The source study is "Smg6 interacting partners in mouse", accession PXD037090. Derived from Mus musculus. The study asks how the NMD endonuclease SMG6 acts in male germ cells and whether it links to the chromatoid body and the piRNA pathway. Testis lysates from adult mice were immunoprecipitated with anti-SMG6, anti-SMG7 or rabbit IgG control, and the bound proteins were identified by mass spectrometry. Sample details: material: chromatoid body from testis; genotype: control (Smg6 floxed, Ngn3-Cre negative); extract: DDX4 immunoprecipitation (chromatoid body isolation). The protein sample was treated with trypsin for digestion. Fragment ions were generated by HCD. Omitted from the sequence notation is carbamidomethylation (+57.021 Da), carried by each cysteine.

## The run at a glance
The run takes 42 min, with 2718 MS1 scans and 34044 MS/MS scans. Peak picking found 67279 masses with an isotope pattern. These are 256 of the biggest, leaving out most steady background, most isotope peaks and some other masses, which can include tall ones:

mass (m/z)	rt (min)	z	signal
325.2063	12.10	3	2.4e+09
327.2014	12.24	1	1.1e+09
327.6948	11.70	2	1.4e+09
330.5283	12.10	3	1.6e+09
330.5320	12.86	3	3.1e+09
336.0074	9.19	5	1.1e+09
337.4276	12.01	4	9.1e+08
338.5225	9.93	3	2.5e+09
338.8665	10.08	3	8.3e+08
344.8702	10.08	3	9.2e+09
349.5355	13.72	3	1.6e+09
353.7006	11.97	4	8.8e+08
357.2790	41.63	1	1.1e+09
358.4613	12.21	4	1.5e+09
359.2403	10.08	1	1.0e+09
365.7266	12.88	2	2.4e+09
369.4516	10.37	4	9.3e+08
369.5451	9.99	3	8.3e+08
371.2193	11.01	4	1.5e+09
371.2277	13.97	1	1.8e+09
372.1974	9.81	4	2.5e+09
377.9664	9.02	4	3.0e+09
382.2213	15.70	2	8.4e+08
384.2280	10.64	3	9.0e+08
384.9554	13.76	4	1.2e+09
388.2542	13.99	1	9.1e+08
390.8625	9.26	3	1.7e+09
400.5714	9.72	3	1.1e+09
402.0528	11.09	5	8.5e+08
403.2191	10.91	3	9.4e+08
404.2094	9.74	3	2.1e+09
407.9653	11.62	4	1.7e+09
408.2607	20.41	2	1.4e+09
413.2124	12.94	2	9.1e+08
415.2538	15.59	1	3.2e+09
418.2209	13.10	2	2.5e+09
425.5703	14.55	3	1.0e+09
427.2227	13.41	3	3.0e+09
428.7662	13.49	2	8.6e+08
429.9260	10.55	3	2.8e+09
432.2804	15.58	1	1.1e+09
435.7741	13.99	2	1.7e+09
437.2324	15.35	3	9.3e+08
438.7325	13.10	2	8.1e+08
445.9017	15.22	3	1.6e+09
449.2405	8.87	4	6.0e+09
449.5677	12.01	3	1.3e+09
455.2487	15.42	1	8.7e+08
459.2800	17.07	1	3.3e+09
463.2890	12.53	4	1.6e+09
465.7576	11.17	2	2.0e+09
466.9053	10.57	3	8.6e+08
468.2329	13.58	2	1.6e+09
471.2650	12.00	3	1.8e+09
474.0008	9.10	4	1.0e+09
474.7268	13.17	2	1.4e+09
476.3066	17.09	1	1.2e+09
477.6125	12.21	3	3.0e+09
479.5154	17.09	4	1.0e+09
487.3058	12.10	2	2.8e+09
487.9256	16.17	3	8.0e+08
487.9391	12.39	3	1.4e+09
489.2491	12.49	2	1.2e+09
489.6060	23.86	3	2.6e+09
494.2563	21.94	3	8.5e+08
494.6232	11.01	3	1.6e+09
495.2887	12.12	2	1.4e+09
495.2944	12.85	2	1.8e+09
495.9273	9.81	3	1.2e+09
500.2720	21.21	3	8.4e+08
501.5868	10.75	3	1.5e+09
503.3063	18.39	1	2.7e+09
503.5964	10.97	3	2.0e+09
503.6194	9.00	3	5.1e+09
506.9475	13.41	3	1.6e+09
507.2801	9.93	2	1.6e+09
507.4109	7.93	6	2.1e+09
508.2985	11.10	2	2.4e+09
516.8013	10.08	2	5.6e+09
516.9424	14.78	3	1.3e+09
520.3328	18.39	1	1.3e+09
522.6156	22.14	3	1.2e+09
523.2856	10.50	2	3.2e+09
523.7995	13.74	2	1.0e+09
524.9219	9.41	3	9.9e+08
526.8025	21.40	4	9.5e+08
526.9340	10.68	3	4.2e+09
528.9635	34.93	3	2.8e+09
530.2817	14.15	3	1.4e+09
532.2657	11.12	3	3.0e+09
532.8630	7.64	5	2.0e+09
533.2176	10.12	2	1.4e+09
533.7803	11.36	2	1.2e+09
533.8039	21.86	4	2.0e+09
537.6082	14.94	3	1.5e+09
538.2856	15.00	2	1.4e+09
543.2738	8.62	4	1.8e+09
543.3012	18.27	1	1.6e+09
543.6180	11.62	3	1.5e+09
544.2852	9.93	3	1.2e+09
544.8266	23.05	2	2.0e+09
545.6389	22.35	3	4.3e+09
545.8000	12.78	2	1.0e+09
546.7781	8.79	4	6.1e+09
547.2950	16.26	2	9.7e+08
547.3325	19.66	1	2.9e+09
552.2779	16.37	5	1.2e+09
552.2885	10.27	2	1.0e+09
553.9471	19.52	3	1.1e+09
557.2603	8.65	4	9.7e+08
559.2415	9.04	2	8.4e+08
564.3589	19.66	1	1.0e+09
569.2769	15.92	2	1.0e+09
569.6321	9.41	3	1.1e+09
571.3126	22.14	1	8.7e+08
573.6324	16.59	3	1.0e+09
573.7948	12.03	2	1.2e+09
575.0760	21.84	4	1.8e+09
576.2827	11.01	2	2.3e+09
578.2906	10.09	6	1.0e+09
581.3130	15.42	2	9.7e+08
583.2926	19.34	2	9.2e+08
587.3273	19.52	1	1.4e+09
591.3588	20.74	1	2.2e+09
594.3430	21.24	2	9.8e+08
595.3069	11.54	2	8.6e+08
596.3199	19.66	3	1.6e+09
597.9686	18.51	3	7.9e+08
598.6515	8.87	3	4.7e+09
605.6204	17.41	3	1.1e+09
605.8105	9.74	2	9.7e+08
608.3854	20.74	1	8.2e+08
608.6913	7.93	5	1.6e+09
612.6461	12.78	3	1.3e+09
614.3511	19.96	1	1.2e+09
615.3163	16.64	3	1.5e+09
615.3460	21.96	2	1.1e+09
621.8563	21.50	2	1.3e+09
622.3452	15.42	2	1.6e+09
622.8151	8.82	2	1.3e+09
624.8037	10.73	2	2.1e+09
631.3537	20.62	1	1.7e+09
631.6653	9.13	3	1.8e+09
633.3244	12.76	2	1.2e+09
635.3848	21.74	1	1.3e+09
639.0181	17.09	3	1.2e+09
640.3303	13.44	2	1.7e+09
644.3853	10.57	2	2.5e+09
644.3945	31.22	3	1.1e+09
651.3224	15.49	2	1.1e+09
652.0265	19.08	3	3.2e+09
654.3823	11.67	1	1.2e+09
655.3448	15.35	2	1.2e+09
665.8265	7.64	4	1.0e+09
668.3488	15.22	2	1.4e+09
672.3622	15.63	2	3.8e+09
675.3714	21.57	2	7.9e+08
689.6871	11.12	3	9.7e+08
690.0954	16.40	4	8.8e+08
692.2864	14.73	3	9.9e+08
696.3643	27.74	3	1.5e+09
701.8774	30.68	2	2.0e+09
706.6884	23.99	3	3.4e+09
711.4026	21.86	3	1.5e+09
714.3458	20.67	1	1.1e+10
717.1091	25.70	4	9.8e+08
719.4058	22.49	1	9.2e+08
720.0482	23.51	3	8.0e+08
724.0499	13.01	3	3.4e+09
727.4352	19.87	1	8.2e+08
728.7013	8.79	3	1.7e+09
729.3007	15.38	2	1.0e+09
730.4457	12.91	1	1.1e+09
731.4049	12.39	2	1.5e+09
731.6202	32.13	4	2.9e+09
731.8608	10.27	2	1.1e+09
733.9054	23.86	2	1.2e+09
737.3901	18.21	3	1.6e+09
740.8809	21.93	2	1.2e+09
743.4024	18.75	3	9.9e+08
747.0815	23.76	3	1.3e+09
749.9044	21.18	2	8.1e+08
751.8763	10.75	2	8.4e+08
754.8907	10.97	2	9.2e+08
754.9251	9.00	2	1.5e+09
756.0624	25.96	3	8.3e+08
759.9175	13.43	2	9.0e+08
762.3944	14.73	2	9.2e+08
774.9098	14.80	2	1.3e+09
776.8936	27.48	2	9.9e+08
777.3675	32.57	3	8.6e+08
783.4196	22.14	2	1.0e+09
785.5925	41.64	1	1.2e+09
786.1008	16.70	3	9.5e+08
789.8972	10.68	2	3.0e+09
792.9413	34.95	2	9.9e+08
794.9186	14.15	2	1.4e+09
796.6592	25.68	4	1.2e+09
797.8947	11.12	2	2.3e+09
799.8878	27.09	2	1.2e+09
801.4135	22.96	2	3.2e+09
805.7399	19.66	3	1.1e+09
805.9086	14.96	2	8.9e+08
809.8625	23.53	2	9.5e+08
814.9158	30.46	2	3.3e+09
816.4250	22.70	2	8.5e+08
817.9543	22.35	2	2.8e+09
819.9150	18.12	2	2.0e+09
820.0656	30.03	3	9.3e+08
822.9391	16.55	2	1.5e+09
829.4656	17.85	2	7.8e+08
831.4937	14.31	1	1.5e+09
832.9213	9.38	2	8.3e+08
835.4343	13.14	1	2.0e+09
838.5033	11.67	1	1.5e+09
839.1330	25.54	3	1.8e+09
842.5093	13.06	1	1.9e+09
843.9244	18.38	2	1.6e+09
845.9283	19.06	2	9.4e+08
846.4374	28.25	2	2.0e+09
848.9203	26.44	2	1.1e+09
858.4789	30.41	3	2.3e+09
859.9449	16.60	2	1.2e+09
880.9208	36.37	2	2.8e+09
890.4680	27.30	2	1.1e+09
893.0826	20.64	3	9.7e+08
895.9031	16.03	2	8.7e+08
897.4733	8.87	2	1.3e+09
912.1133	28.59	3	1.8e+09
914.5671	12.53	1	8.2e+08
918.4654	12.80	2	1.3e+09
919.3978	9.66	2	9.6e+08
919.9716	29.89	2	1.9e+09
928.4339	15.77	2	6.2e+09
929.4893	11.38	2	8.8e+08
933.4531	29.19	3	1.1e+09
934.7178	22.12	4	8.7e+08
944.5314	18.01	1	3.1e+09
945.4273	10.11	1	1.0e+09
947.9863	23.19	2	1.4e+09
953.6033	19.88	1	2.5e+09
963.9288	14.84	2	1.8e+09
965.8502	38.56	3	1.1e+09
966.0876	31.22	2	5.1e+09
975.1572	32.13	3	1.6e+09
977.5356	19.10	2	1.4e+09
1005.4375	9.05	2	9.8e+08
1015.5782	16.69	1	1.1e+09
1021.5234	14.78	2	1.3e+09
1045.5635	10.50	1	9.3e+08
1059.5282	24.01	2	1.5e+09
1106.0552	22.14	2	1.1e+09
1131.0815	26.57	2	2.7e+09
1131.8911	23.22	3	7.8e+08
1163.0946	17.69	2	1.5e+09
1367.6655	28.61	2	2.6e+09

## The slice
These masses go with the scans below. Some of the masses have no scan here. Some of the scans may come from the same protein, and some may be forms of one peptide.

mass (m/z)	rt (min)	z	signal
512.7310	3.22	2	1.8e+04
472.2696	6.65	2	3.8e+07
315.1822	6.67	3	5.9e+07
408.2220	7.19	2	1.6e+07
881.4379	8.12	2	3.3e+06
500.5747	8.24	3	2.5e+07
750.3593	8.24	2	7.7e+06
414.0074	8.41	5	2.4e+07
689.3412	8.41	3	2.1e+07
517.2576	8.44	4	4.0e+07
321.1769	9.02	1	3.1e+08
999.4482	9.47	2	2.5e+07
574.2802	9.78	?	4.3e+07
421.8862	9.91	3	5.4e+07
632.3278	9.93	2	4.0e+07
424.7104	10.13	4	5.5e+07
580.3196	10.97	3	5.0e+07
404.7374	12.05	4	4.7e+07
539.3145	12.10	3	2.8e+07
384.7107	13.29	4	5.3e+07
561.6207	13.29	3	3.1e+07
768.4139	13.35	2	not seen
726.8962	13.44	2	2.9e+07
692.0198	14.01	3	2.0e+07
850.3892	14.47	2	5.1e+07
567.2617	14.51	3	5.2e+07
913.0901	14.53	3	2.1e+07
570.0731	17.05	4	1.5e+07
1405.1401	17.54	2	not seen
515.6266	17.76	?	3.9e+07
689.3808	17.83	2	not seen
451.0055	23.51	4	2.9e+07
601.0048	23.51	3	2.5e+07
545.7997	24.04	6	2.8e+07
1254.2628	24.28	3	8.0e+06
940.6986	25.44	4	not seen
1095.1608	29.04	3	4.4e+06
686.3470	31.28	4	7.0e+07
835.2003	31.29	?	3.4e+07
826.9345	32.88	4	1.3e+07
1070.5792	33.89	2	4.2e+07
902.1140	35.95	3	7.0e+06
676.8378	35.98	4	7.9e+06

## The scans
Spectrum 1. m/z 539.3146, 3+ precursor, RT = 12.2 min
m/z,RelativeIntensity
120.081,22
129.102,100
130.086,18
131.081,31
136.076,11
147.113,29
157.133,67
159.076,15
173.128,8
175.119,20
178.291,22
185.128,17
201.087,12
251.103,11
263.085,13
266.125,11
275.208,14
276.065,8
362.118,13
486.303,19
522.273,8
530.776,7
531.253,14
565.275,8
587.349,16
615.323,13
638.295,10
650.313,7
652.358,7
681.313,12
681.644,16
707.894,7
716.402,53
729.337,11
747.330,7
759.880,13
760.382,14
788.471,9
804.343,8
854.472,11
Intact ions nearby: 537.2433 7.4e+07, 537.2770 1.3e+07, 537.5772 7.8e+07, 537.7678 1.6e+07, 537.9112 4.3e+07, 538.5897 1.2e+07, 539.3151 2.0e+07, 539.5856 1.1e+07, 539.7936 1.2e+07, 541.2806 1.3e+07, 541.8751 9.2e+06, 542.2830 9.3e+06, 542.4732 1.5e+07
Fragment matches: 147.11 (y1), 275.21 (y2), 716.40 (y13++), 185.13 (b2), 129.10 (y1-H2O), 130.09 (y1-NH3), 707.89 (y13-NH3++), 157.13 (a2), 266.13 (AGH internal)
Ranked matches:
#1 AIAGHQHLTLDALKK | uncertain, 60%
Source protein: Testis-specific H1 histone (H1-7, Q8CJI4), if the peptide is right

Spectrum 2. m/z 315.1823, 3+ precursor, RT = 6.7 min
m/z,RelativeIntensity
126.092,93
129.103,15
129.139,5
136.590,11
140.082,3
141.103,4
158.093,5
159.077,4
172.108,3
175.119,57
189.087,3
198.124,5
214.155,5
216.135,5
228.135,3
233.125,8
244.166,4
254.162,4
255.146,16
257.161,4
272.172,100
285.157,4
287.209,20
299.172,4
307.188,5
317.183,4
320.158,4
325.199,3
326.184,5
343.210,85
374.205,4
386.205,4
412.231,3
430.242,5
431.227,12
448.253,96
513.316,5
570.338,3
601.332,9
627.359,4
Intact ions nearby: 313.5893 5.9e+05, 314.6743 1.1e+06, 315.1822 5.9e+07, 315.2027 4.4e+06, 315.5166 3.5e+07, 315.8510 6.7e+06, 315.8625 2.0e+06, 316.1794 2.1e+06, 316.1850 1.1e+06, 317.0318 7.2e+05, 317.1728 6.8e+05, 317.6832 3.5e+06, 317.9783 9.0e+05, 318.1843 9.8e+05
Fragment matches: 175.12 (y1), 272.17 (y2), 136.59 (y2++), 343.21 (y3), 172.11 (y3++), 513.32 (y5), 257.16 (y5++), 570.34 (y6), 374.21 (b4), 431.23 (b5), 601.33 (b7), 158.09 (y1-NH3), 254.16 (y2-H2O), 255.15 (y2-NH3), 325.20 (y3-H2O), 326.18 (y3-NH3), 159.08 (AS internal), 228.14 (GLG internal), 299.17 (GLGA internal)
Ranked matches:
#1 KASSGLGAPR | secure, 98%
Source protein: Zinc finger CCCH type containing 7B (Zc3h7b, F8VPP8)

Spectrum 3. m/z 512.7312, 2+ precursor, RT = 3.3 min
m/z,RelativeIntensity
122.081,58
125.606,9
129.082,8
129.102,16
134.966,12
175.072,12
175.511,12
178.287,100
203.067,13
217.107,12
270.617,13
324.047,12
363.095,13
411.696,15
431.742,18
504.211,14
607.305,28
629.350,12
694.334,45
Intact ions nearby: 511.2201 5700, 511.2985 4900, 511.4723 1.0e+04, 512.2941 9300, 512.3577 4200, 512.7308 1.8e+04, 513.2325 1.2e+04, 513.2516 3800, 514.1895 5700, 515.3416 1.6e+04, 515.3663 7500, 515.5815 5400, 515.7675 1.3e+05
Fragment matches: 607.31 (y7), 694.33 (y8), 411.70 (y9++), 203.07 (b2), 129.10 (y1-H2O), 175.07 (a2), 504.21 (prec-NH3++)
Ranked matches:
#1 DSQSGGSTASK | probable, 90%
Source protein: Putative ATP-dependent RNA helicase Pl10 (D1Pas1, P16381)

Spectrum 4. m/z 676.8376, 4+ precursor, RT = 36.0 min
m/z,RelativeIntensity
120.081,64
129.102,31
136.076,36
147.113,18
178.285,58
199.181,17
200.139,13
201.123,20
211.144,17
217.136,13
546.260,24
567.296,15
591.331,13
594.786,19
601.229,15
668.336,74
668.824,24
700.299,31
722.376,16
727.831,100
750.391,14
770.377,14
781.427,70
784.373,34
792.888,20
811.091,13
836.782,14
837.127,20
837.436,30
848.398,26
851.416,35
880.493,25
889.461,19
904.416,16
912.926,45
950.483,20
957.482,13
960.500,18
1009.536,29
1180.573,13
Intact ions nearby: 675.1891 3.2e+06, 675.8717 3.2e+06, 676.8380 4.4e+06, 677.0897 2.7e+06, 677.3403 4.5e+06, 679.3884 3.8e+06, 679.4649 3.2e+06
Fragment matches: 147.11 (y1), 567.30 (y4), 668.34 (y5), 781.43 (y6), 880.49 (y7), 1009.54 (y8), 727.83 (b12++), 784.37 (b13++), 848.40 (b14++), 912.93 (b15++), 129.10 (y1-H2O), 904.42 (b15-NH3++), 200.14 (a2), 120.08 (imm(F)), 136.08 (imm(Y))
Ranked matches:
#1 NLGKVDRDDYYDLQEVLTCLFK | probable, 90%
Source protein: Probable helicase senataxin (Setx, A2AKX3)

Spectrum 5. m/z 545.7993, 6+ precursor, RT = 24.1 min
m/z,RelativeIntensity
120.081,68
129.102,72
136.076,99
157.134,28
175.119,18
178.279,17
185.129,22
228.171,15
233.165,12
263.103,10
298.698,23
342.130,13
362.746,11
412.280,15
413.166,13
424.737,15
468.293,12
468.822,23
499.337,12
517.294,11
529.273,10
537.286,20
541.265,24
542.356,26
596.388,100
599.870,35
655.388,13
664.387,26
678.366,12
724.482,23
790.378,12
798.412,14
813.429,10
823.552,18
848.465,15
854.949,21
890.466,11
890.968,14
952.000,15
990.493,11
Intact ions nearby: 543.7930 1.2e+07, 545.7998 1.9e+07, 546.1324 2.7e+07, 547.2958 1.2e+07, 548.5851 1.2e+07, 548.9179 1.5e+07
Fragment matches: 499.34 (y4), 596.39 (y5), 298.70 (y5++), 724.48 (y6), 362.75 (y6++), 823.55 (y7), 412.28 (y7++), 468.82 (y8++), 542.36 (y9++), 599.87 (y10++), 664.39 (y11++), 952.00 (y16++), 185.13 (b2), 854.95 (b15++), 890.47 (b16++), 129.10 (y1-H2O), 655.39 (y11-H2O++), 157.13 (a2), 228.17 (VK internal), 263.10 (DF internal), 342.13 (PED internal), 413.17 (PEDA internal), 120.08 (imm(F)), 136.08 (imm(Y)), 890.97 (b16++ M+1)
Ranked matches:
#1 IAILHENFTTVKPEDAYEDFIVKPPVRK | probable, 90%
Source protein: Cytoplasmic dynein 1 light intermediate chain 2 (Dync1li2, Q6PDL0)

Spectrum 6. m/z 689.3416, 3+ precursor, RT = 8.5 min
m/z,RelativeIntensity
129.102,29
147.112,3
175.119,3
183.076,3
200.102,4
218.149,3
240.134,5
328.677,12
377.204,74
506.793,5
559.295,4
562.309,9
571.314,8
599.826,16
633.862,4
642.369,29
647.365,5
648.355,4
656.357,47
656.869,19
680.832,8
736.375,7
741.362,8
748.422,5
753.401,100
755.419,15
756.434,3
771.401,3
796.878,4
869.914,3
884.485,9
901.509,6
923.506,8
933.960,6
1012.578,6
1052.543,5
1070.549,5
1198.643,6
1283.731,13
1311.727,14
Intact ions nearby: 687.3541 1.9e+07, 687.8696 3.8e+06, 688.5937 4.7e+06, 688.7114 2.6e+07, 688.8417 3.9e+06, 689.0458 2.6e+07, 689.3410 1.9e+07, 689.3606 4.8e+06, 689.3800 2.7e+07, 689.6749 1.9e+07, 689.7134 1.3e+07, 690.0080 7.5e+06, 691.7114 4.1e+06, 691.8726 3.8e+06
Fragment matches: 147.11 (y1), 741.36 (y12++), 869.91 (y14++), 933.96 (y15++), 200.10 (b2), 129.10 (y1-H2O), 796.88 (y13-NH3++), 183.08 (b2-NH3)
Ranked matches:
#1 AQKEQPCNHDINNELKK | probable, 90%
Source protein: Inactive peptidyl-prolyl cis-trans isomerase FKBP6 (Fkbp6, Q91XW8)

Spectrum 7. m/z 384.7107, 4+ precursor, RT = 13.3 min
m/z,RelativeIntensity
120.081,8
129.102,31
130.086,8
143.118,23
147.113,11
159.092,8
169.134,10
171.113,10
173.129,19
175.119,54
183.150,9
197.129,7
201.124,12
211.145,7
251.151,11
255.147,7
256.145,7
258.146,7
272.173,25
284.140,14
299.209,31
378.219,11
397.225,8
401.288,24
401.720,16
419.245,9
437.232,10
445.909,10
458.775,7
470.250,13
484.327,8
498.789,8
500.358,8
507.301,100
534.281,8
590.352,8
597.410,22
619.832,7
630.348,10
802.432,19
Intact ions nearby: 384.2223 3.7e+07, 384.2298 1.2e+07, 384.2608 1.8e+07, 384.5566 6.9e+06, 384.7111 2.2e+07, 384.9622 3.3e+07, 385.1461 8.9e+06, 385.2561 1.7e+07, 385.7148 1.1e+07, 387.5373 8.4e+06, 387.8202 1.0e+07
Fragment matches: 147.11 (y1), 590.35 (y5), 802.43 (y7), 401.72 (y7++), 470.25 (y8++), 619.83 (y10++), 445.91 (y11+++), 201.12 (b2), 129.10 (y1-H2O), 130.09 (y1-NH3), 258.15 (y2-H2O), 173.13 (a2), 397.23 (PWI internal), 437.23 (WIH internal), 534.28 (PWIH internal), 159.09 (imm(W))
Ranked matches:
#1 LSPWIHPDSKVEK | secure, 99%
Source protein: Protein arginine N-methyltransferase 5 (Prmt5, Q8CIG8)

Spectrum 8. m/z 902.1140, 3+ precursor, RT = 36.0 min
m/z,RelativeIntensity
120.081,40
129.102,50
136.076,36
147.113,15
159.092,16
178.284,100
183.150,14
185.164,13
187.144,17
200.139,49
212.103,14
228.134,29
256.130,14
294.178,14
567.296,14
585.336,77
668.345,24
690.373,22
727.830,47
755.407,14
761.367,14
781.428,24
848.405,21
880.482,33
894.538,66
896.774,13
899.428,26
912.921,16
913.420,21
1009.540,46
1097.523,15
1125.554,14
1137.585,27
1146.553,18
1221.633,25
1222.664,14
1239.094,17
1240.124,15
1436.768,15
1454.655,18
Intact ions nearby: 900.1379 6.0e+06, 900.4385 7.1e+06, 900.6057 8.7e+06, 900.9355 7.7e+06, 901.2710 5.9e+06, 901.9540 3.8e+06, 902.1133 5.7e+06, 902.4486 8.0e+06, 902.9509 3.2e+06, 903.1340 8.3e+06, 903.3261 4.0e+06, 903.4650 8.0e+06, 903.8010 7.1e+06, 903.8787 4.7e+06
Same neutral mass as scan 4, at another charge and at about the same time. Shared peaks include scan 4's b14++, b15++, y1, y4, y5, y6, y7 and y8.
Fragment matches: 147.11 (y1), 294.18 (y2), 567.30 (y4), 668.35 (y5), 781.43 (y6), 880.48 (y7), 1009.54 (y8), 1137.59 (y9), 1146.55 (y18++), 1239.09 (y20++), 228.13 (b2), 1454.66 (b12), 727.83 (b12++), 848.41 (b14++), 912.92 (b15++), 129.10 (y1-H2O), 200.14 (a2), 120.08 (imm(F)), 136.08 (imm(Y)), 913.42 (b15++ M+1)
Ranked matches:
#1 NLGKVDRDDYYDLQEVLTCLFK | secure, 99%
Source protein: Probable helicase senataxin (Setx, A2AKX3)

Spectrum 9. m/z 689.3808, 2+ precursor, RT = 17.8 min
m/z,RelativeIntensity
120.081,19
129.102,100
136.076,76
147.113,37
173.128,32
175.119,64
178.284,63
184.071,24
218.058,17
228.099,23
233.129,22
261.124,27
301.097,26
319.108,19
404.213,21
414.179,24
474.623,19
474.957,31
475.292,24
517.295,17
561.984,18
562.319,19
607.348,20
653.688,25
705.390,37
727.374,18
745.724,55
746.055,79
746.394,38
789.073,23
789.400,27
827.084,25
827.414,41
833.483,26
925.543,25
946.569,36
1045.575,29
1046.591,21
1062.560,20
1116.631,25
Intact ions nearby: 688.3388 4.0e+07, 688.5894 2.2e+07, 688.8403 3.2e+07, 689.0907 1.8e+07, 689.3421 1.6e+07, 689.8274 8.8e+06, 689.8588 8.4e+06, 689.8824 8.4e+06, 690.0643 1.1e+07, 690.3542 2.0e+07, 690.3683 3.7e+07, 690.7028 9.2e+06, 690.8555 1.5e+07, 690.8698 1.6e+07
Fragment matches: 147.11 (y1), 705.39 (y6), 833.48 (y7), 946.57 (y8), 218.06 (b2), 319.11 (b3), 129.10 (y1-H2O), 301.10 (b3-H2O), 414.18 (b4-H2O), 120.08 (imm(F))
Ranked matches:
#1 GCTIIKPFNLSK | secure, 99%
Source protein: Targeting protein for Xklp2 (Tpx2, A2APB8)

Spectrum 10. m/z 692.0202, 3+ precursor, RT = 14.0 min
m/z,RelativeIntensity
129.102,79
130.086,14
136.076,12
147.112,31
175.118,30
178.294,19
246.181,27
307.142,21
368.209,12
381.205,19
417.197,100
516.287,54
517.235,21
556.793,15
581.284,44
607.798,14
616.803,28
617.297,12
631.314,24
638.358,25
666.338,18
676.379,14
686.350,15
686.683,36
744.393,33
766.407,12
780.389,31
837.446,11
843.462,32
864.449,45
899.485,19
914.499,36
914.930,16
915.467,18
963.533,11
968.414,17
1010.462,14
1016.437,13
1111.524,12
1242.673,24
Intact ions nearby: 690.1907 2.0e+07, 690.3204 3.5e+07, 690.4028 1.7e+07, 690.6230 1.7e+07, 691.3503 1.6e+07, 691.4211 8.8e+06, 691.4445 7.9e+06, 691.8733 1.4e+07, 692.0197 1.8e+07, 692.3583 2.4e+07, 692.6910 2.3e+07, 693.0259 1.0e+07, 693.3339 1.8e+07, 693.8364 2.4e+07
Fragment matches: 147.11 (y1), 246.18 (y2), 766.41 (y6), 1010.46 (y8), 1111.52 (y9), 638.36 (b6), 368.21 (b7++), 864.45 (b8), 963.53 (b9), 914.93 (b16++), 129.10 (y1-H2O), 130.09 (y1-NH3), 686.35 (prec-NH3+++), 136.08 (imm(Y))
Ranked matches:
#1 SPSRPLPEVTDEYKNDVK | probable, 90%
Source protein: Lupus La protein homolog (Ssb, P32067)

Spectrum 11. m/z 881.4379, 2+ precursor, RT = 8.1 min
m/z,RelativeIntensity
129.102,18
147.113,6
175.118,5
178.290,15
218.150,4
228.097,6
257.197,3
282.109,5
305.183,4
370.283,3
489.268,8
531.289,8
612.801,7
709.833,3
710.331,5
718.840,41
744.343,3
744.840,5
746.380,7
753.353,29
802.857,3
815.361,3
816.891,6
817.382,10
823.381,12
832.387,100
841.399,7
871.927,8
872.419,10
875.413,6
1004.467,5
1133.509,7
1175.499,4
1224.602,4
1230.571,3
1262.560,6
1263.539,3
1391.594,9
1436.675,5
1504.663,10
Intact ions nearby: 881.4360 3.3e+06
Fragment matches: 175.12 (y1), 531.29 (y5), 746.38 (y8), 875.41 (y9), 1004.47 (y10), 1133.51 (y11), 1262.56 (y12), 1391.59 (y13), 1504.66 (y14), 816.89 (y15++), 257.20 (b2), 370.28 (b3), 1230.57 (b11), 871.93 (prec-H2O++), 872.42 (prec-NH3++)
Ranked matches:
#1 KKLEEEEEGSAPATSR as its M+1 isotope | secure, 99%
Source protein: Targeting protein for Xklp2 (Tpx2, A2APB8)

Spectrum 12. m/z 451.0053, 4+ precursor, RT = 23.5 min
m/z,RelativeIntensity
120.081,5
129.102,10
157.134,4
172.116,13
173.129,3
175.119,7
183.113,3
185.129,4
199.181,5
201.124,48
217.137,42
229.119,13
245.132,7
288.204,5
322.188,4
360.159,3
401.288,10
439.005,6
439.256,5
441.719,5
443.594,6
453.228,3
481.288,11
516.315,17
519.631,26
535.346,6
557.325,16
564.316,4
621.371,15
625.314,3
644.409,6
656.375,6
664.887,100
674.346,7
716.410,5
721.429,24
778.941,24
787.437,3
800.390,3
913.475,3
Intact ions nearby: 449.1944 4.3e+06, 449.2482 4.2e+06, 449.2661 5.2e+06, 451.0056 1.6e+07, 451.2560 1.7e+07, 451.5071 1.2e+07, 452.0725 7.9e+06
Fragment matches: 175.12 (y1), 288.20 (y2), 401.29 (y3), 516.32 (y4), 644.41 (y5), 535.35 (y9++), 621.37 (y11++), 664.89 (y12++), 443.59 (y12+++), 721.43 (y13++), 481.29 (y13+++), 778.94 (y14++), 519.63 (y14+++), 557.33 (y15+++), 245.13 (b2), 360.16 (b3), 656.38 (y12-NH3++), 217.14 (a2), 173.13 (IS-CO internal), 183.11 (IS-H2O internal), 201.12 (IS internal), 229.12 (LD internal)
Ranked matches:
#1 MLDISGDRGVLKDIIR | secure, 99%
Source protein: Inactive peptidyl-prolyl cis-trans isomerase FKBP6 (Fkbp6, Q91XW8)

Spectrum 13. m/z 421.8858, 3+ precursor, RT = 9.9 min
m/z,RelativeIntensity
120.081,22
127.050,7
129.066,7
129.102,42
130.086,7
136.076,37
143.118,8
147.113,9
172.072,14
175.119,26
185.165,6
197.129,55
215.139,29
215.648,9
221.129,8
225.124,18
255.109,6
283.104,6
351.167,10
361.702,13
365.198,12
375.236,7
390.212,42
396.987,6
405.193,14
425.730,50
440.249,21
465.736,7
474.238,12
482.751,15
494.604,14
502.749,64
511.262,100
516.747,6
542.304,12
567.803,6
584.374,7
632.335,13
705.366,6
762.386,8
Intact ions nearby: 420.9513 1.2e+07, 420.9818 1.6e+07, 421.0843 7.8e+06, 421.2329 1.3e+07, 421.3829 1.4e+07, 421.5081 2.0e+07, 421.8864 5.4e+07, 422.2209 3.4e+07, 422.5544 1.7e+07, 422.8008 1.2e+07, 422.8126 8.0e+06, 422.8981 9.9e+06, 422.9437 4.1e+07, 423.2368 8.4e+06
Fragment matches: 175.12 (y1), 215.65 (y3++), 361.70 (y5++), 390.21 (y6++), 425.73 (y7++), 482.75 (y8++), 511.26 (y9++), 567.80 (y10++), 542.30 (y4-NH3), 705.37 (y5-NH3), 762.39 (y6-NH3), 474.24 (y8-NH3++), 502.75 (y9-NH3++), 225.12 (b2-H2O), 215.14 (a2), 129.07 (AG internal), 172.07 (GN internal), 136.08 (imm(Y))
Ranked matches:
#1 ELGNAGYEVRR | secure, 99%
Source protein: Testis-specific H1 histone (H1-7, Q8CJI4)

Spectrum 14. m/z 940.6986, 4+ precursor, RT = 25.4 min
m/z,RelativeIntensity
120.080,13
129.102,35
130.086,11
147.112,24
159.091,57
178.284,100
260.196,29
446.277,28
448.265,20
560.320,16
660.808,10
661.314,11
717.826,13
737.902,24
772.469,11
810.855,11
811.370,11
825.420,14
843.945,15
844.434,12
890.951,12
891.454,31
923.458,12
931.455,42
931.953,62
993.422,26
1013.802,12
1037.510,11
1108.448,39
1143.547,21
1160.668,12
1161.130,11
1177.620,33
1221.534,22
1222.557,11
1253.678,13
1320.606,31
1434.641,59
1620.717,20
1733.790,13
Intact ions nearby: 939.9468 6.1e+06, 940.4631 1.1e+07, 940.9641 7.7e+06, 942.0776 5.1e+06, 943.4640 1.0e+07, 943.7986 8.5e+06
Fragment matches: 147.11 (y1), 260.20 (y2), 1320.61 (b11), 660.81 (b11++), 1620.72 (b13), 810.86 (b13++), 1733.79 (b14), 129.10 (y1-H2O), 130.09 (y1-NH3), 1143.55 (y19-NH3++), 120.08 (imm(F)), 661.31 (b11++ M+1)
Ranked matches:
#1 VNTTEEENFKQHYIDLNEEEQEPLPAELCLK | uncertain, 60%
Source protein: Probable helicase senataxin (Setx, A2AKX3), if the peptide is right

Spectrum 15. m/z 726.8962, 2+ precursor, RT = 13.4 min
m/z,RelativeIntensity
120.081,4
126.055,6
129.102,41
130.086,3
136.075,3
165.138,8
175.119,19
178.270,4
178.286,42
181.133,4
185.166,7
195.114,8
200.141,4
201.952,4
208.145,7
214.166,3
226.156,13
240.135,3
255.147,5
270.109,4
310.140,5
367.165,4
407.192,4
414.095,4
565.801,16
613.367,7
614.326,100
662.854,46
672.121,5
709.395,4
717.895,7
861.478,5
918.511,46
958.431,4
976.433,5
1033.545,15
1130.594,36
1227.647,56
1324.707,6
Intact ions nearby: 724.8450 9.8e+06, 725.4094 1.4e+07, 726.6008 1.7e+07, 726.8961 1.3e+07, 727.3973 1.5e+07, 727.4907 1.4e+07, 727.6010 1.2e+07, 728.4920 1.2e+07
Fragment matches: 175.12 (y1), 861.48 (y7), 918.51 (y8), 1033.55 (y9), 1130.59 (y10), 565.80 (y10++), 1227.65 (y11), 614.33 (y11++), 1324.71 (y12), 662.85 (y12++), 226.16 (b2), 208.15 (b2-H2O), 717.90 (prec-H2O++), 195.11 (PP internal), 270.11 (PDG internal), 310.14 (PPD internal), 367.17 (PPDG internal), 136.08 (imm(Y))
Ranked matches:
#1 KPPPDGPYVEVVR | secure, 99%
Source protein: Glutathione S-transferase A4 (Gsta4, P24472)

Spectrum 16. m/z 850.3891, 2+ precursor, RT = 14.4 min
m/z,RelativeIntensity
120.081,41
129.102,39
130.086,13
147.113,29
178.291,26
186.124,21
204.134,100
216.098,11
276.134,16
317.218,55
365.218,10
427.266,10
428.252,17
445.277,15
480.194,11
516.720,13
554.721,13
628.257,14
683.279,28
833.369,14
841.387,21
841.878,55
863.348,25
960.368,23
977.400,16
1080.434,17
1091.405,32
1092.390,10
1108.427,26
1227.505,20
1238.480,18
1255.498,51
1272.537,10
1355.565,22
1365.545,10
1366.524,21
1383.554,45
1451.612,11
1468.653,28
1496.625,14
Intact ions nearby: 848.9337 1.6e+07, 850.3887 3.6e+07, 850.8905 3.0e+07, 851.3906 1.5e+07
Fragment matches: 147.11 (y1), 204.13 (y2), 317.22 (y3), 445.28 (y4), 216.10 (b2), 863.35 (b8), 977.40 (b9), 1108.43 (b10), 554.72 (b10++), 1255.50 (b11), 628.26 (b11++), 1383.55 (b12), 1496.63 (b13), 129.10 (y1-H2O), 130.09 (y1-NH3), 186.12 (y2-H2O), 427.27 (y4-H2O), 428.25 (y4-NH3), 960.37 (b9-NH3), 480.19 (b9-H2O++), 1091.41 (b10-NH3), 1238.48 (b11-NH3), 1365.55 (b12-H2O), 1366.52 (b12-NH3), 683.28 (b12-H2O++), 1080.43 (a10), 1227.51 (a11), 1355.57 (a12), 1468.65 (a13), 841.39 (prec-H2O++), 841.88 (prec-NH3++), 276.13 (FQ internal), 120.08 (imm(F))
Ranked matches:
#1 QSSSSRDDNMFQIGK | secure, 99%
Source protein: Activated RNA polymerase II transcriptional coactivator p15 (Sub1, P11031)

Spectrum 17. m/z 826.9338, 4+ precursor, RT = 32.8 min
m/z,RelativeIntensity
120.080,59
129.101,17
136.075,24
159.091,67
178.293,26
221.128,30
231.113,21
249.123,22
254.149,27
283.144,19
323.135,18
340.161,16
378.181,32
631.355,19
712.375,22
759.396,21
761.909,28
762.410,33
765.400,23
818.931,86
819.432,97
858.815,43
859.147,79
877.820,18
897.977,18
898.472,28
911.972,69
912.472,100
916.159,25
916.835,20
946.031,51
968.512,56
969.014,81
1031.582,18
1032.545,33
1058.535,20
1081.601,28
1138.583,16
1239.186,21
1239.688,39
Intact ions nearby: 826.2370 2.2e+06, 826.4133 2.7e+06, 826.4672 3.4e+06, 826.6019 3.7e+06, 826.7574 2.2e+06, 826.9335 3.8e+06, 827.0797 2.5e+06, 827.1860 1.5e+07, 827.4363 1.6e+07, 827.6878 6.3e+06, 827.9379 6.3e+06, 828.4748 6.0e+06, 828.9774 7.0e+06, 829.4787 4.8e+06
Fragment matches: 946.03 (y17++), 1081.60 (y20++), 1239.19 (y23++), 858.82 (y24+++), 877.82 (y25+++), 916.16 (y26+++), 249.12 (b2), 231.11 (b2-H2O), 378.18 (b3-H2O), 221.13 (a2), 120.08 (imm(F)), 136.08 (imm(Y)), 859.15 (y24+++ M+1), 1239.69 (y23++ M+1)
Ranked matches:
#1 FTFYDGPPFATGLPHYGHILAGTIKDIVTR | uncertain, 60%
Source protein: Isoleucine--tRNA ligase, cytoplasmic (Iars1, Q8BU30), if the peptide is right

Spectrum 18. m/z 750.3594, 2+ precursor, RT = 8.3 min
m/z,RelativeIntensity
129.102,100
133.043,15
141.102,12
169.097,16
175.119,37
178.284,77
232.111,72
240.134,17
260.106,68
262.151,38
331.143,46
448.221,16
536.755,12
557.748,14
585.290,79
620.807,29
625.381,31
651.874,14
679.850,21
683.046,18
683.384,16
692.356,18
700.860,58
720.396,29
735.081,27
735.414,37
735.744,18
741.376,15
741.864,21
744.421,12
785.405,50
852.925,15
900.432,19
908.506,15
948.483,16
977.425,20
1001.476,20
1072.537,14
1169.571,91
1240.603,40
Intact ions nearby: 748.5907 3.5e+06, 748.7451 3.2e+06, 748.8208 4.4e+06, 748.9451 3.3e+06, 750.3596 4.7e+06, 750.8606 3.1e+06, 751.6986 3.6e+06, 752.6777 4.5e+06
Fragment matches: 175.12 (y1), 625.38 (y5), 785.41 (y6), 900.43 (y7), 1001.48 (y8), 536.76 (y9++), 1169.57 (y10), 585.29 (y10++), 1240.60 (y11), 620.81 (y11++), 260.11 (b2), 331.14 (b3), 133.04 (a1), 232.11 (a2), 141.10 (AP-CO internal), 169.10 (AP internal), 240.13 (APA internal)
Ranked matches:
#1 CVAPATDCPPQKR | secure, 99%
Source protein: Targeting protein for Xklp2 (Tpx2, A2APB8)

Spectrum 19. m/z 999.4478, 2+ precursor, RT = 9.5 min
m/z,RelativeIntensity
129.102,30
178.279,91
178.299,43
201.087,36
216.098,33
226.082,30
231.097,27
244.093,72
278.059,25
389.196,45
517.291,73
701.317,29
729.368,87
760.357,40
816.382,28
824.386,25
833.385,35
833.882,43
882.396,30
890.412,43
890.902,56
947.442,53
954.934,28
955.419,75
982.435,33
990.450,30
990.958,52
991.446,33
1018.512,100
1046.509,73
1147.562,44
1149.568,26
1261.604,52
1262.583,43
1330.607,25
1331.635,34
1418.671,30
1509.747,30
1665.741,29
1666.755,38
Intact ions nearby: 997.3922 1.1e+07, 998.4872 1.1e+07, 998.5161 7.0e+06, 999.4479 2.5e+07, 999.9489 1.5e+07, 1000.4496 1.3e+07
Fragment matches: 389.20 (b3), 517.29 (b4), 729.37 (b6), 947.44 (b8), 1046.51 (b9), 1147.56 (b10), 1261.60 (b11), 1665.74 (b15), 833.39 (b15++), 890.41 (b16++), 954.93 (b17++), 201.09 (y2-H2O), 1330.61 (b12-H2O), 760.36 (b14-NH3++), 824.39 (b15-H2O++), 1018.51 (a9), 990.45 (prec-H2O++), 216.10 (TN internal), 226.08 (EN-H2O internal), 231.10 (TE internal), 244.09 (EN internal), 833.88 (b15++ M+1), 990.96 (prec-H2O++ M+1), 1666.76 (b15 M+1)
Ranked matches:
#1 MTRKPDSMVTNSSTENEA | secure, 99%
Source protein: Cytoplasmic dynein 1 light intermediate chain 2 (Dync1li2, Q6PDL0)

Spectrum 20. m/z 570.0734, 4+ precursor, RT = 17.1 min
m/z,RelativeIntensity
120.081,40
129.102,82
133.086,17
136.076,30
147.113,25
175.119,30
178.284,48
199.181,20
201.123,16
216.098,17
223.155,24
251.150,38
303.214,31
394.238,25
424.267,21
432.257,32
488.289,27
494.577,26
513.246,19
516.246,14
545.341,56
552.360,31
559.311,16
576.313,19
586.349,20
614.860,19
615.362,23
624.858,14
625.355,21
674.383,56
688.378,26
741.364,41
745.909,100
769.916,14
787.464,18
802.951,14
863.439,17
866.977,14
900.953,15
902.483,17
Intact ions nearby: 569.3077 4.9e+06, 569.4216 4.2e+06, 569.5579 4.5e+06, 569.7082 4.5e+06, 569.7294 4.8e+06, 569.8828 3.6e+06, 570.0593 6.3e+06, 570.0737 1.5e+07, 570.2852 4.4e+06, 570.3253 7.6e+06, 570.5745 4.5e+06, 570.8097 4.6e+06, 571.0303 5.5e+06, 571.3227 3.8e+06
Fragment matches: 175.12 (y1), 303.21 (y2), 432.26 (y3), 545.34 (y4), 674.38 (y5), 787.46 (y6), 394.24 (y6++), 902.48 (y7), 424.27 (b4), 552.36 (b5), 488.29 (b9++), 586.35 (b11++), 614.86 (b12++), 745.91 (b14++), 866.98 (b16++), 516.25 (PVGFD internal), 120.08 (imm(F)), 615.36 (b12++ M+1)
Ranked matches:
#1 RAPVKPPTQPVGFDLEIEKR | secure, 99%
Source protein: Targeting protein for Xklp2 (Tpx2, A2APB8)

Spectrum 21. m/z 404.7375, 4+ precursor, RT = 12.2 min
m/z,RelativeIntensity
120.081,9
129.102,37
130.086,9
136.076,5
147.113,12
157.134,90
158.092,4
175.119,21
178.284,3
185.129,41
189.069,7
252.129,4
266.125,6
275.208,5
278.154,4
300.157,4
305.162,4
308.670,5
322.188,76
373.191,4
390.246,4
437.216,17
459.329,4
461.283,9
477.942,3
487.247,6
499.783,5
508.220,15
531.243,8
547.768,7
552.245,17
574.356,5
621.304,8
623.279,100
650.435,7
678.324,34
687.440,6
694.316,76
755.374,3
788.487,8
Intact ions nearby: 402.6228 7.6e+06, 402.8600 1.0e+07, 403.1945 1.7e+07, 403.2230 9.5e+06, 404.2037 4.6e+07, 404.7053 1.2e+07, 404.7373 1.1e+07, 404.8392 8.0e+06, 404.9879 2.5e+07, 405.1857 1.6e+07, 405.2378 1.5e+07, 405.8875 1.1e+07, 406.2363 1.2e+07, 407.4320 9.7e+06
Fragment matches: 147.11 (y1), 275.21 (y2), 459.33 (y4), 574.36 (y5), 687.44 (y6), 788.49 (y7), 477.94 (y13+++), 185.13 (b2), 129.10 (y1-H2O), 130.09 (y1-NH3), 157.13 (a2), 266.13 (AGH internal), 300.16 (LDA internal)
Ranked matches:
#1 AIAGHQHLTLDALKK | secure, 99%
Source protein: Testis-specific H1 histone (H1-7, Q8CJI4)

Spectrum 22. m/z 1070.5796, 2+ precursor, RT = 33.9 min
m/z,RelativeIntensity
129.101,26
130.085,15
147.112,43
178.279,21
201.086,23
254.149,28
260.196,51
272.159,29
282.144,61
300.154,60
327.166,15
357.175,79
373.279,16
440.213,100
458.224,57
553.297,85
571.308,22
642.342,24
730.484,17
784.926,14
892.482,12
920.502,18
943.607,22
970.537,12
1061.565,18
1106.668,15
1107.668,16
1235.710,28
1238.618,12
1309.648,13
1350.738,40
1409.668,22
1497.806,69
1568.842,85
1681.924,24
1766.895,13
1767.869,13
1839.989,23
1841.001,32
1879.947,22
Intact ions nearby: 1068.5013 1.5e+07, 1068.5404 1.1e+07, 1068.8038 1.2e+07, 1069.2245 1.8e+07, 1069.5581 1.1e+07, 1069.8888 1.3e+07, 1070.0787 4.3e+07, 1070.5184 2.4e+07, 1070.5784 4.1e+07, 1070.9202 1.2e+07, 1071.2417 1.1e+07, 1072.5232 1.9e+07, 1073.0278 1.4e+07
Fragment matches: 147.11 (y1), 260.20 (y2), 373.28 (y3), 892.48 (y15++), 357.18 (b3), 458.22 (b4), 1767.87 (b15), 129.10 (y1-H2O), 130.09 (y1-NH3), 440.21 (b4-H2O), 571.31 (b10-H2O++), 1061.57 (prec-H2O++)
Ranked matches:
#1 NIETKLAELFEYTQSILK | favoured, 70%
#2 NIETLKAELFEYTQSILK | outside chance, 10%
Two adjacent residues could be the other way round.
Source protein: Prolactin-like protein F (Prl7a2, O35333), if the peptide is right

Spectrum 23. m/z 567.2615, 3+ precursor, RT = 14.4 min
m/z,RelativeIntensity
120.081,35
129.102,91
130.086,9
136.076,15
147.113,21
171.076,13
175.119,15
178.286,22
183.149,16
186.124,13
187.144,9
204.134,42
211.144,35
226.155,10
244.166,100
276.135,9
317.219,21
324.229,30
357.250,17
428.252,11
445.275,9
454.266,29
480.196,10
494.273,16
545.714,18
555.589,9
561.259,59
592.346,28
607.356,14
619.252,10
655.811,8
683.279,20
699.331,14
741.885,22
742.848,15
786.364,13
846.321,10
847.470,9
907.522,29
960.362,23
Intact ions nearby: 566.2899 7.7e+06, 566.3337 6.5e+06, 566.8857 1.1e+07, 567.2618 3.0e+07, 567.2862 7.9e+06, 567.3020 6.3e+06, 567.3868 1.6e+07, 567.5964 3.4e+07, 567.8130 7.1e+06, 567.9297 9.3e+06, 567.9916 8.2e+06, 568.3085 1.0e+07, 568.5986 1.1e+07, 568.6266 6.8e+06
Same neutral mass as scan 16, in a different charge state and at about the same time. Recurring here: scan 16's y1, y2, y3 and y4.
Fragment matches: 147.11 (y1), 204.13 (y2), 317.22 (y3), 445.28 (y4), 592.35 (y5), 655.81 (y11++), 699.33 (y12++), 742.85 (y13++), 786.36 (y14++), 129.10 (y1-H2O), 130.09 (y1-NH3), 186.12 (y2-H2O), 428.25 (y4-NH3), 846.32 (b8-NH3), 960.36 (b9-NH3), 480.20 (b9-H2O++), 545.71 (b10-H2O++), 619.25 (b11-H2O++), 683.28 (b12-H2O++), 561.26 (prec-H2O+++), 276.14 (FQ internal), 120.08 (imm(F))
Ranked matches:
#1 QSSSSRDDNMFQIGK | secure, 99%
Source protein: Activated RNA polymerase II transcriptional coactivator p15 (Sub1, P11031)

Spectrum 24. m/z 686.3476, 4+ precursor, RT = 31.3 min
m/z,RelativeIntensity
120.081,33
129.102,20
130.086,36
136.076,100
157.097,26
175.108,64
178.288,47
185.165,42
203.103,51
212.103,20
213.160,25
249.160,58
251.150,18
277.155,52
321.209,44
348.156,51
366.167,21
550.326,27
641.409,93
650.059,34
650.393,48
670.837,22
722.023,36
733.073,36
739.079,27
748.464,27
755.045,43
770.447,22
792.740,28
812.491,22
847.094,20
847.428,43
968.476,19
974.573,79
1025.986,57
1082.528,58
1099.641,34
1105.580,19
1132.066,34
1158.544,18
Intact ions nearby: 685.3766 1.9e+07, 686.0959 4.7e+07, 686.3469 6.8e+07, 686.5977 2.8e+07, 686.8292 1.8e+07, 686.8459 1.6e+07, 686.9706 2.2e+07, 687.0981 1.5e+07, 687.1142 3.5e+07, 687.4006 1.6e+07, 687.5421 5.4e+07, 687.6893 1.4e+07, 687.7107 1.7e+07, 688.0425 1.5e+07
Fragment matches: 641.41 (y5), 321.21 (y5++), 770.45 (y6), 1105.58 (y9), 968.48 (y16++), 1025.99 (y17++), 1082.53 (y18++), 722.02 (y18+++), 1132.07 (y19++), 755.05 (y19+++), 792.74 (y20+++), 847.09 (y21+++), 203.10 (b2), 366.17 (b3), 129.10 (y1-H2O), 130.09 (y1-NH3), 348.16 (b3-H2O), 175.11 (a2), 185.17 (LV-CO internal), 213.16 (LV internal), 249.16 (YL-CO internal), 277.16 (YL internal), 120.08 (imm(F)), 136.08 (imm(Y)), 847.43 (y21+++ M+1)
Ranked matches:
#1 TTYLVLDEADRMLDMGFEPQIRK as its M+1 isotope | probable, 90%
Source protein: Probable ATP-dependent RNA helicase DDX5 (Ddx5, Q61656)

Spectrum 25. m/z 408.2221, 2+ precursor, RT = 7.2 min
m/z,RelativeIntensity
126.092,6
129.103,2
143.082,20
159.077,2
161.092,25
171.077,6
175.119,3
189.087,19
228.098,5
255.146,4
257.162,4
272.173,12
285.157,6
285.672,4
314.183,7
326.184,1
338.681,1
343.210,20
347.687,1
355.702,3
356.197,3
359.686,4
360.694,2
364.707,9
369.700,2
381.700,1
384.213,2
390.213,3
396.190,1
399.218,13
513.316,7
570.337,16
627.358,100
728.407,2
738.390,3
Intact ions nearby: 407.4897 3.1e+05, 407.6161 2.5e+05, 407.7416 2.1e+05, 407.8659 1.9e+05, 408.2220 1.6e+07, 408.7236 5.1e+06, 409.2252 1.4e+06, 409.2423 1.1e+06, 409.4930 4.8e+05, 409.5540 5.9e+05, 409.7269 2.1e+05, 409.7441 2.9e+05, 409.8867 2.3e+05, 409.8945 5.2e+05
Relative to scan 2, the neutral mass is about 128.10 Da lighter. The peaks in common include scan 2's y1, y2, y3, y5, y5++ and y6.
Fragment matches: 175.12 (y1), 272.17 (y2), 343.21 (y3), 513.32 (y5), 257.16 (y5++), 570.34 (y6), 285.67 (y6++), 159.08 (b2), 255.15 (y2-NH3), 326.18 (y3-NH3), 228.10 (b3-H2O), 399.22 (prec-H2O++)
Ranked matches:
#1 ASSGLGAPR | secure, 98%
Source protein: Zinc finger CCCH type containing 7B (Zc3h7b, F8VPP8)

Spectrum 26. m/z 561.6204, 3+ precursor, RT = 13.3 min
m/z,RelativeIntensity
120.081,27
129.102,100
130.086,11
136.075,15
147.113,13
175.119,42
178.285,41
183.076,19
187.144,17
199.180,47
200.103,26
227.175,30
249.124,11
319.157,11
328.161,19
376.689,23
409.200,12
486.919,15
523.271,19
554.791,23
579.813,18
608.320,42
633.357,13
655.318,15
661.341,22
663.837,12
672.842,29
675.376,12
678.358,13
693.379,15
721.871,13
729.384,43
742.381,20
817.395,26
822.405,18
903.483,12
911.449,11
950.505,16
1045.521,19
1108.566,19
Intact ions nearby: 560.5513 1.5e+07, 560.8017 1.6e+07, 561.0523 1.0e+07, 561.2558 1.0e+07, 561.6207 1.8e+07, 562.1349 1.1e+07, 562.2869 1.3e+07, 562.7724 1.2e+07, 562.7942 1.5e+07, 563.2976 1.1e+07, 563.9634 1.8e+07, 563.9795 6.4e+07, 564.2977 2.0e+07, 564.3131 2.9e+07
Fragment matches: 175.12 (y1), 822.41 (y6), 950.51 (y7), 1108.57 (y9), 554.79 (y9++), 742.38 (y12++), 200.10 (b2), 183.08 (b2-NH3), 120.08 (imm(F)), 136.08 (imm(Y))
Ranked matches:
#1 AQEFVSAKEQQYVR | probable, 90%
Source protein: Testis-specific H1 histone (H1-7, Q8CJI4)

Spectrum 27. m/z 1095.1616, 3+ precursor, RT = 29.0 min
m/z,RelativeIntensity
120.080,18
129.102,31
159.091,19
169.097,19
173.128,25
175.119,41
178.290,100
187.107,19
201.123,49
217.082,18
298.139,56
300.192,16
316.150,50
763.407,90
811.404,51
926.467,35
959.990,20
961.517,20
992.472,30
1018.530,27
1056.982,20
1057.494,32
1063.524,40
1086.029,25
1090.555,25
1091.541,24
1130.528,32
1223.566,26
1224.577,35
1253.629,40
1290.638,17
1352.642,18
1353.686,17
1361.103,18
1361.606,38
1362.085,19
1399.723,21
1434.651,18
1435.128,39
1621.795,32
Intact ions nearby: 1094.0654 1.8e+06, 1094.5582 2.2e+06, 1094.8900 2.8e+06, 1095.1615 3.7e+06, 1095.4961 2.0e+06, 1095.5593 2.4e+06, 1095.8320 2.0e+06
Fragment matches: 175.12 (y1), 763.41 (y6), 926.47 (y7), 1063.52 (y8), 1290.64 (y10), 1621.80 (y13), 811.40 (y13++), 992.47 (y17++), 1056.98 (y18++), 1130.53 (y19++), 1223.57 (y20++), 1361.10 (y22++), 1434.65 (y23++), 187.11 (b2), 316.15 (b3), 169.10 (b2-H2O), 298.14 (b3-H2O), 217.08 (SE internal), 120.08 (imm(F)), 159.09 (imm(W)), 1361.61 (y22++ M+1)
Ranked matches:
#1 VSEVFDCWFESGSMPYAQVHYPFESKR as its M+1 isotope | secure, 99%
Source protein: Isoleucine--tRNA ligase, cytoplasmic (Iars1, Q8BU30)

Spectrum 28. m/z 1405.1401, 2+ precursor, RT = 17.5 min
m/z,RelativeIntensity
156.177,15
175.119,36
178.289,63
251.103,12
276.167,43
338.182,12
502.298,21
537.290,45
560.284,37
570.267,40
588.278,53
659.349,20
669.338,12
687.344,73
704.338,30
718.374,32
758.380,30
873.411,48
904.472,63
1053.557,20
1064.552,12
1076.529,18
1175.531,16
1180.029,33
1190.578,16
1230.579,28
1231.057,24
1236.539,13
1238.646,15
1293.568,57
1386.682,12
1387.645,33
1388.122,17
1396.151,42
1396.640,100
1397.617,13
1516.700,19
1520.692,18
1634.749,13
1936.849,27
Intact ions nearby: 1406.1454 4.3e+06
Fragment matches: 175.12 (y1), 502.30 (y4), 718.37 (y6), 904.47 (y8), 1076.53 (y10), 1236.54 (y11), 1293.57 (y12), 1520.69 (y14), 1634.75 (y15), 1936.85 (y18), 1180.03 (y22++), 251.10 (b2), 588.28 (b5), 687.34 (b6), 758.38 (b7), 873.41 (b8), 1175.53 (b11), 1516.70 (b14), 570.27 (b5-H2O), 669.34 (b6-H2O), 560.28 (a5), 659.35 (a6), 1396.15 (prec-H2O++), 1396.64 (prec-NH3++), 338.18 (VTH internal)
Ranked matches:
#1 SYVTHVADSTNNNLGCGDSVSEEVVR | secure, 99%
Source protein: Probable helicase senataxin (Setx, A2AKX3)

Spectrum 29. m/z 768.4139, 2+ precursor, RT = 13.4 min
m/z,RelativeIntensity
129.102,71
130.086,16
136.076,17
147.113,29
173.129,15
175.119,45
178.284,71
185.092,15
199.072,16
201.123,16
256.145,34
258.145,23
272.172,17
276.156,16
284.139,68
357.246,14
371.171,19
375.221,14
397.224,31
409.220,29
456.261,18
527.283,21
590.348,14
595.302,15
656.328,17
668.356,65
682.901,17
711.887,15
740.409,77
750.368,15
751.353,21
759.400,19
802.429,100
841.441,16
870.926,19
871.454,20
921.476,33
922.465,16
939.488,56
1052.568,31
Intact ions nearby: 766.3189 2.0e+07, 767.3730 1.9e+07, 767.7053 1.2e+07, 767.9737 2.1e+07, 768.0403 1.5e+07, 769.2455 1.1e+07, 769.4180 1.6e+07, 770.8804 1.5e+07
The same neutral mass as scan 7, at another charge and at about the same time. Recurring here: scan 7's b2, y1, y5 and y7.
Fragment matches: 147.11 (y1), 276.16 (y2), 375.22 (y3), 590.35 (y5), 802.43 (y7), 939.49 (y8), 1052.57 (y9), 668.36 (y11++), 201.12 (b2), 129.10 (y1-H2O), 130.09 (y1-NH3), 258.15 (y2-H2O), 921.48 (y8-H2O), 922.47 (y8-NH3), 173.13 (a2), 759.40 (prec-H2O++), 371.17 (SPW internal), 397.22 (PWI internal), 527.28 (PDSKV internal), 656.33 (PDSKVE internal)
Ranked matches:
#1 LSPWIHPDSKVEK | secure, 99%
Source protein: Protein arginine N-methyltransferase 5 (Prmt5, Q8CIG8)

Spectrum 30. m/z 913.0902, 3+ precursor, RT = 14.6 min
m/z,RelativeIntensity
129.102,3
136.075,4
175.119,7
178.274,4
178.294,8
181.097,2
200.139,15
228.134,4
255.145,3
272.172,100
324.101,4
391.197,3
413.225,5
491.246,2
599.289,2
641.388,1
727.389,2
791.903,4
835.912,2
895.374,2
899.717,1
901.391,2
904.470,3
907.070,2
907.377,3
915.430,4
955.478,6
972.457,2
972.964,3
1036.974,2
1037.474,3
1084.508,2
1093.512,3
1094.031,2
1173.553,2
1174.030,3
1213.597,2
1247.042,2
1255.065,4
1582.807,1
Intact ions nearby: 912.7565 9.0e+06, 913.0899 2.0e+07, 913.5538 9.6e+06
Fragment matches: 175.12 (y1), 413.23 (y3), 599.29 (y5), 727.39 (y6), 955.48 (y8), 1582.81 (y14), 791.90 (y14++), 915.43 (y16++), 972.46 (y17++), 1036.97 (y18++), 1093.51 (y19++), 1255.07 (y21++), 228.13 (b2), 391.20 (b3), 200.14 (a2), 136.08 (imm(Y)), 972.96 (y17++ M+1), 1037.47 (y18++ M+1)
Ranked matches:
#1 NIYCLENCSPVSSKEPMKADTHR as its M+1 isotope | secure, 99%
Source protein: Probable helicase senataxin (Setx, A2AKX3)

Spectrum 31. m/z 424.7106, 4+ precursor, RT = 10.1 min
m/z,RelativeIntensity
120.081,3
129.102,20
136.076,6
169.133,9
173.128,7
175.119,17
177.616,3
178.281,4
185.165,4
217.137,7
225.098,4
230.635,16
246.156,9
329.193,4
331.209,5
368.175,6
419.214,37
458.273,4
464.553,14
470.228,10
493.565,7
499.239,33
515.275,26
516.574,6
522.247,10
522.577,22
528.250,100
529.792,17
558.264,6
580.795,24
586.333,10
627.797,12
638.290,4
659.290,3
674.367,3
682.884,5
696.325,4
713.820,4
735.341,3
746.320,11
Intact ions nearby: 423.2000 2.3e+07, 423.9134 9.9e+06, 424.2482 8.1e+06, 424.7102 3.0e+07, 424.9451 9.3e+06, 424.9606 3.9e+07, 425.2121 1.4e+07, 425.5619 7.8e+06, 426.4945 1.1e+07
Fragment matches: 175.12 (y1), 230.64 (y3++), 419.21 (y6++), 470.23 (y10+++), 499.24 (y11+++), 528.25 (y12+++), 558.26 (y4-NH3), 627.80 (y9-NH3++), 696.33 (y10-NH3++), 173.13 (a2), 225.10 (SH internal), 136.08 (imm(Y))
Ranked matches:
#1 LSSHYRDYVDRER | secure, 99%
Source protein: Inactive peptidyl-prolyl cis-trans isomerase FKBP6 (Fkbp6, Q91XW8)

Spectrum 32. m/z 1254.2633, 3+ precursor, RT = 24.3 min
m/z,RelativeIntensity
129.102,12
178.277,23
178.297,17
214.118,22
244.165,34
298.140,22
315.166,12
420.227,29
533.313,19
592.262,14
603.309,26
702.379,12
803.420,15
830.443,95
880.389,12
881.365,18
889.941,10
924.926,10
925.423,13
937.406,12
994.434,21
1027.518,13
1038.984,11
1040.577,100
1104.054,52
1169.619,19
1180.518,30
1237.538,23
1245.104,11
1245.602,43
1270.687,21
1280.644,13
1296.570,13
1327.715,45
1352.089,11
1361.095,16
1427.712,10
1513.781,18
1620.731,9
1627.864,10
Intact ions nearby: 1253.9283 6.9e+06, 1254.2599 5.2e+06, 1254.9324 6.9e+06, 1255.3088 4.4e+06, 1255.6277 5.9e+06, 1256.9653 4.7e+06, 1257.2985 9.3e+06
Fragment matches: 420.23 (y3), 533.31 (y4), 830.44 (y7), 1040.58 (y9), 1169.62 (y10), 214.12 (b2), 315.17 (b3), 1620.73 (b13), 924.93 (b15++), 1038.98 (b17++), 1296.57 (b21++), 1361.10 (b22++), 129.10 (y1-H2O), 1280.64 (y11-NH3), 298.14 (b3-NH3), 1352.09 (b22-H2O++), 925.42 (b15++ M+1)
Ranked matches:
#1 VNTTEEENFKQHYIDLN(+0.98)EEEQEPLPAELCLK | uncertain, 55%
#2 VNTTEEENFKQHYIDLNEEEQ(+0.98)EPLPAELCLK | outside chance, 15%
#3 VNTTEEENFKQHYIDLNEEEQEPLPAELCLK as its M+1 isotope | outside chance, 10%
The 1 Da shift has two readings: isotope or deamidation.
Source protein: Probable helicase senataxin (Setx, A2AKX3)

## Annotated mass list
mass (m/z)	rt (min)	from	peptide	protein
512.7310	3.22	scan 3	DSQSGGSTASK	D1Pas1
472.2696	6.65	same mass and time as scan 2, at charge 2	KASSGLGAPR	Zc3h7b
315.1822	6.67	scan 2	KASSGLGAPR	Zc3h7b
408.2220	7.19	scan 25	ASSGLGAPR	Zc3h7b
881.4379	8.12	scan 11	KKLEEEEEGSAPATSR as its M+1 isotope	Tpx2
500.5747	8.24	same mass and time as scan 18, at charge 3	CVAPATDCPPQKR	Tpx2
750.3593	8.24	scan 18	CVAPATDCPPQKR	Tpx2
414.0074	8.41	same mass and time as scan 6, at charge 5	AQKEQPCNHDINNELKK	Fkbp6
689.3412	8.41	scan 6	AQKEQPCNHDINNELKK	Fkbp6
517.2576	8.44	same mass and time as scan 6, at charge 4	AQKEQPCNHDINNELKK	Fkbp6
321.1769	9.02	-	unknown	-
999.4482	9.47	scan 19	MTRKPDSMVTNSSTENEA	Dync1li2
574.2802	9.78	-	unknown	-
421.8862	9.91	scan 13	ELGNAGYEVRR	H1-7
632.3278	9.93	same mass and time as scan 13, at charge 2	ELGNAGYEVRR	H1-7
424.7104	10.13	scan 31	LSSHYRDYVDRER	Fkbp6
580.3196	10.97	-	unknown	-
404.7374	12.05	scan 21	AIAGHQHLTLDALKK	H1-7
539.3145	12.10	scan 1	AIAGHQHLTLDALKK (uncertain)	H1-7, if the peptide is right
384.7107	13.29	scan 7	LSPWIHPDSKVEK	Prmt5
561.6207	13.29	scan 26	AQEFVSAKEQQYVR	H1-7
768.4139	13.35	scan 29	LSPWIHPDSKVEK	Prmt5
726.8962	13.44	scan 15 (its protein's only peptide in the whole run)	KPPPDGPYVEVVR	Gsta4 (rests on one peptide)
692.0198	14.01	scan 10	SPSRPLPEVTDEYKNDVK	Ssb
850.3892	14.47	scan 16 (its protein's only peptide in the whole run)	QSSSSRDDNMFQIGK	Sub1 (rests on one peptide)
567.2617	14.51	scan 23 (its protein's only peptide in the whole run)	QSSSSRDDNMFQIGK	Sub1 (rests on one peptide)
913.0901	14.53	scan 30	NIYCLENCSPVSSKEPMKADTHR as its M+1 isotope	Setx
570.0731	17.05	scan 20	RAPVKPPTQPVGFDLEIEKR	Tpx2
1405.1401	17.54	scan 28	SYVTHVADSTNNNLGCGDSVSEEVVR	Setx
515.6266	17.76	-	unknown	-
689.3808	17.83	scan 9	GCTIIKPFNLSK	Tpx2
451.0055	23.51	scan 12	MLDISGDRGVLKDIIR	Fkbp6
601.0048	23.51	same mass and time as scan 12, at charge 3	MLDISGDRGVLKDIIR	Fkbp6
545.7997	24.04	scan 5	IAILHENFTTVKPEDAYEDFIVKPPVRK	Dync1li2
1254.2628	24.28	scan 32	VNTTEEENFKQHYIDLN(+0.98)EEEQEPLPAELCLK (uncertain)	Setx
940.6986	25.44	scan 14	VNTTEEENFKQHYIDLNEEEQEPLPAELCLK (uncertain)	Setx, if the peptide is right
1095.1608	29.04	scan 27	VSEVFDCWFESGSMPYAQVHYPFESKR as its M+1 isotope	Iars1
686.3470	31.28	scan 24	TTYLVLDEADRMLDMGFEPQIRK as its M+1 isotope	Ddx5
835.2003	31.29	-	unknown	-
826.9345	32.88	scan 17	FTFYDGPPFATGLPHYGHILAGTIKDIVTR (uncertain)	Iars1, if the peptide is right
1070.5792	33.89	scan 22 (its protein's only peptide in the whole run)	NIETKLAELFEYTQSILK (uncertain)	Prl7a2, if the peptide is right (rests on one peptide)
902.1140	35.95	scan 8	NLGKVDRDDYYDLQEVLTCLFK	Setx
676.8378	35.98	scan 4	NLGKVDRDDYYDLQEVLTCLFK	Setx

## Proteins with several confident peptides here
- Scans 2 and 25: 2 peptides of Zinc finger CCCH type containing 7B (Zc3h7b, F8VPP8). These scans cover residues 674-683 of its 982 residues.
- Scans 4, 8, 28, 30 and 32: 4 peptides of Probable helicase senataxin (Setx, A2AKX3). These scans cover residues 177-198, 632-654, 659-689 and 1097-1122 of its 2646 residues. Scan 14 may belong here too.
- Scans 5 and 19: 2 peptides of Cytoplasmic dynein 1 light intermediate chain 2 (Dync1li2, Q6PDL0). These scans cover residues 320-347 and 475-492 of its 492 residues.
- Scans 6, 12 and 31: 3 peptides of Inactive peptidyl-prolyl cis-trans isomerase FKBP6 (Fkbp6, Q91XW8). These scans cover residues 29-44 and 279-308 of its 327 residues.
- Scans 9, 11, 18 and 20: 4 peptides of Targeting protein for Xklp2 (Tpx2, A2APB8). These scans cover residues 148-160, 167-182, 302-313 and 421-440 of its 745 residues.
- Scans 13, 21 and 26: 3 peptides of Testis-specific H1 histone (H1-7, Q8CJI4). These scans cover residues 49-74 and 285-298 of its 398 residues. Scan 1 may belong here too.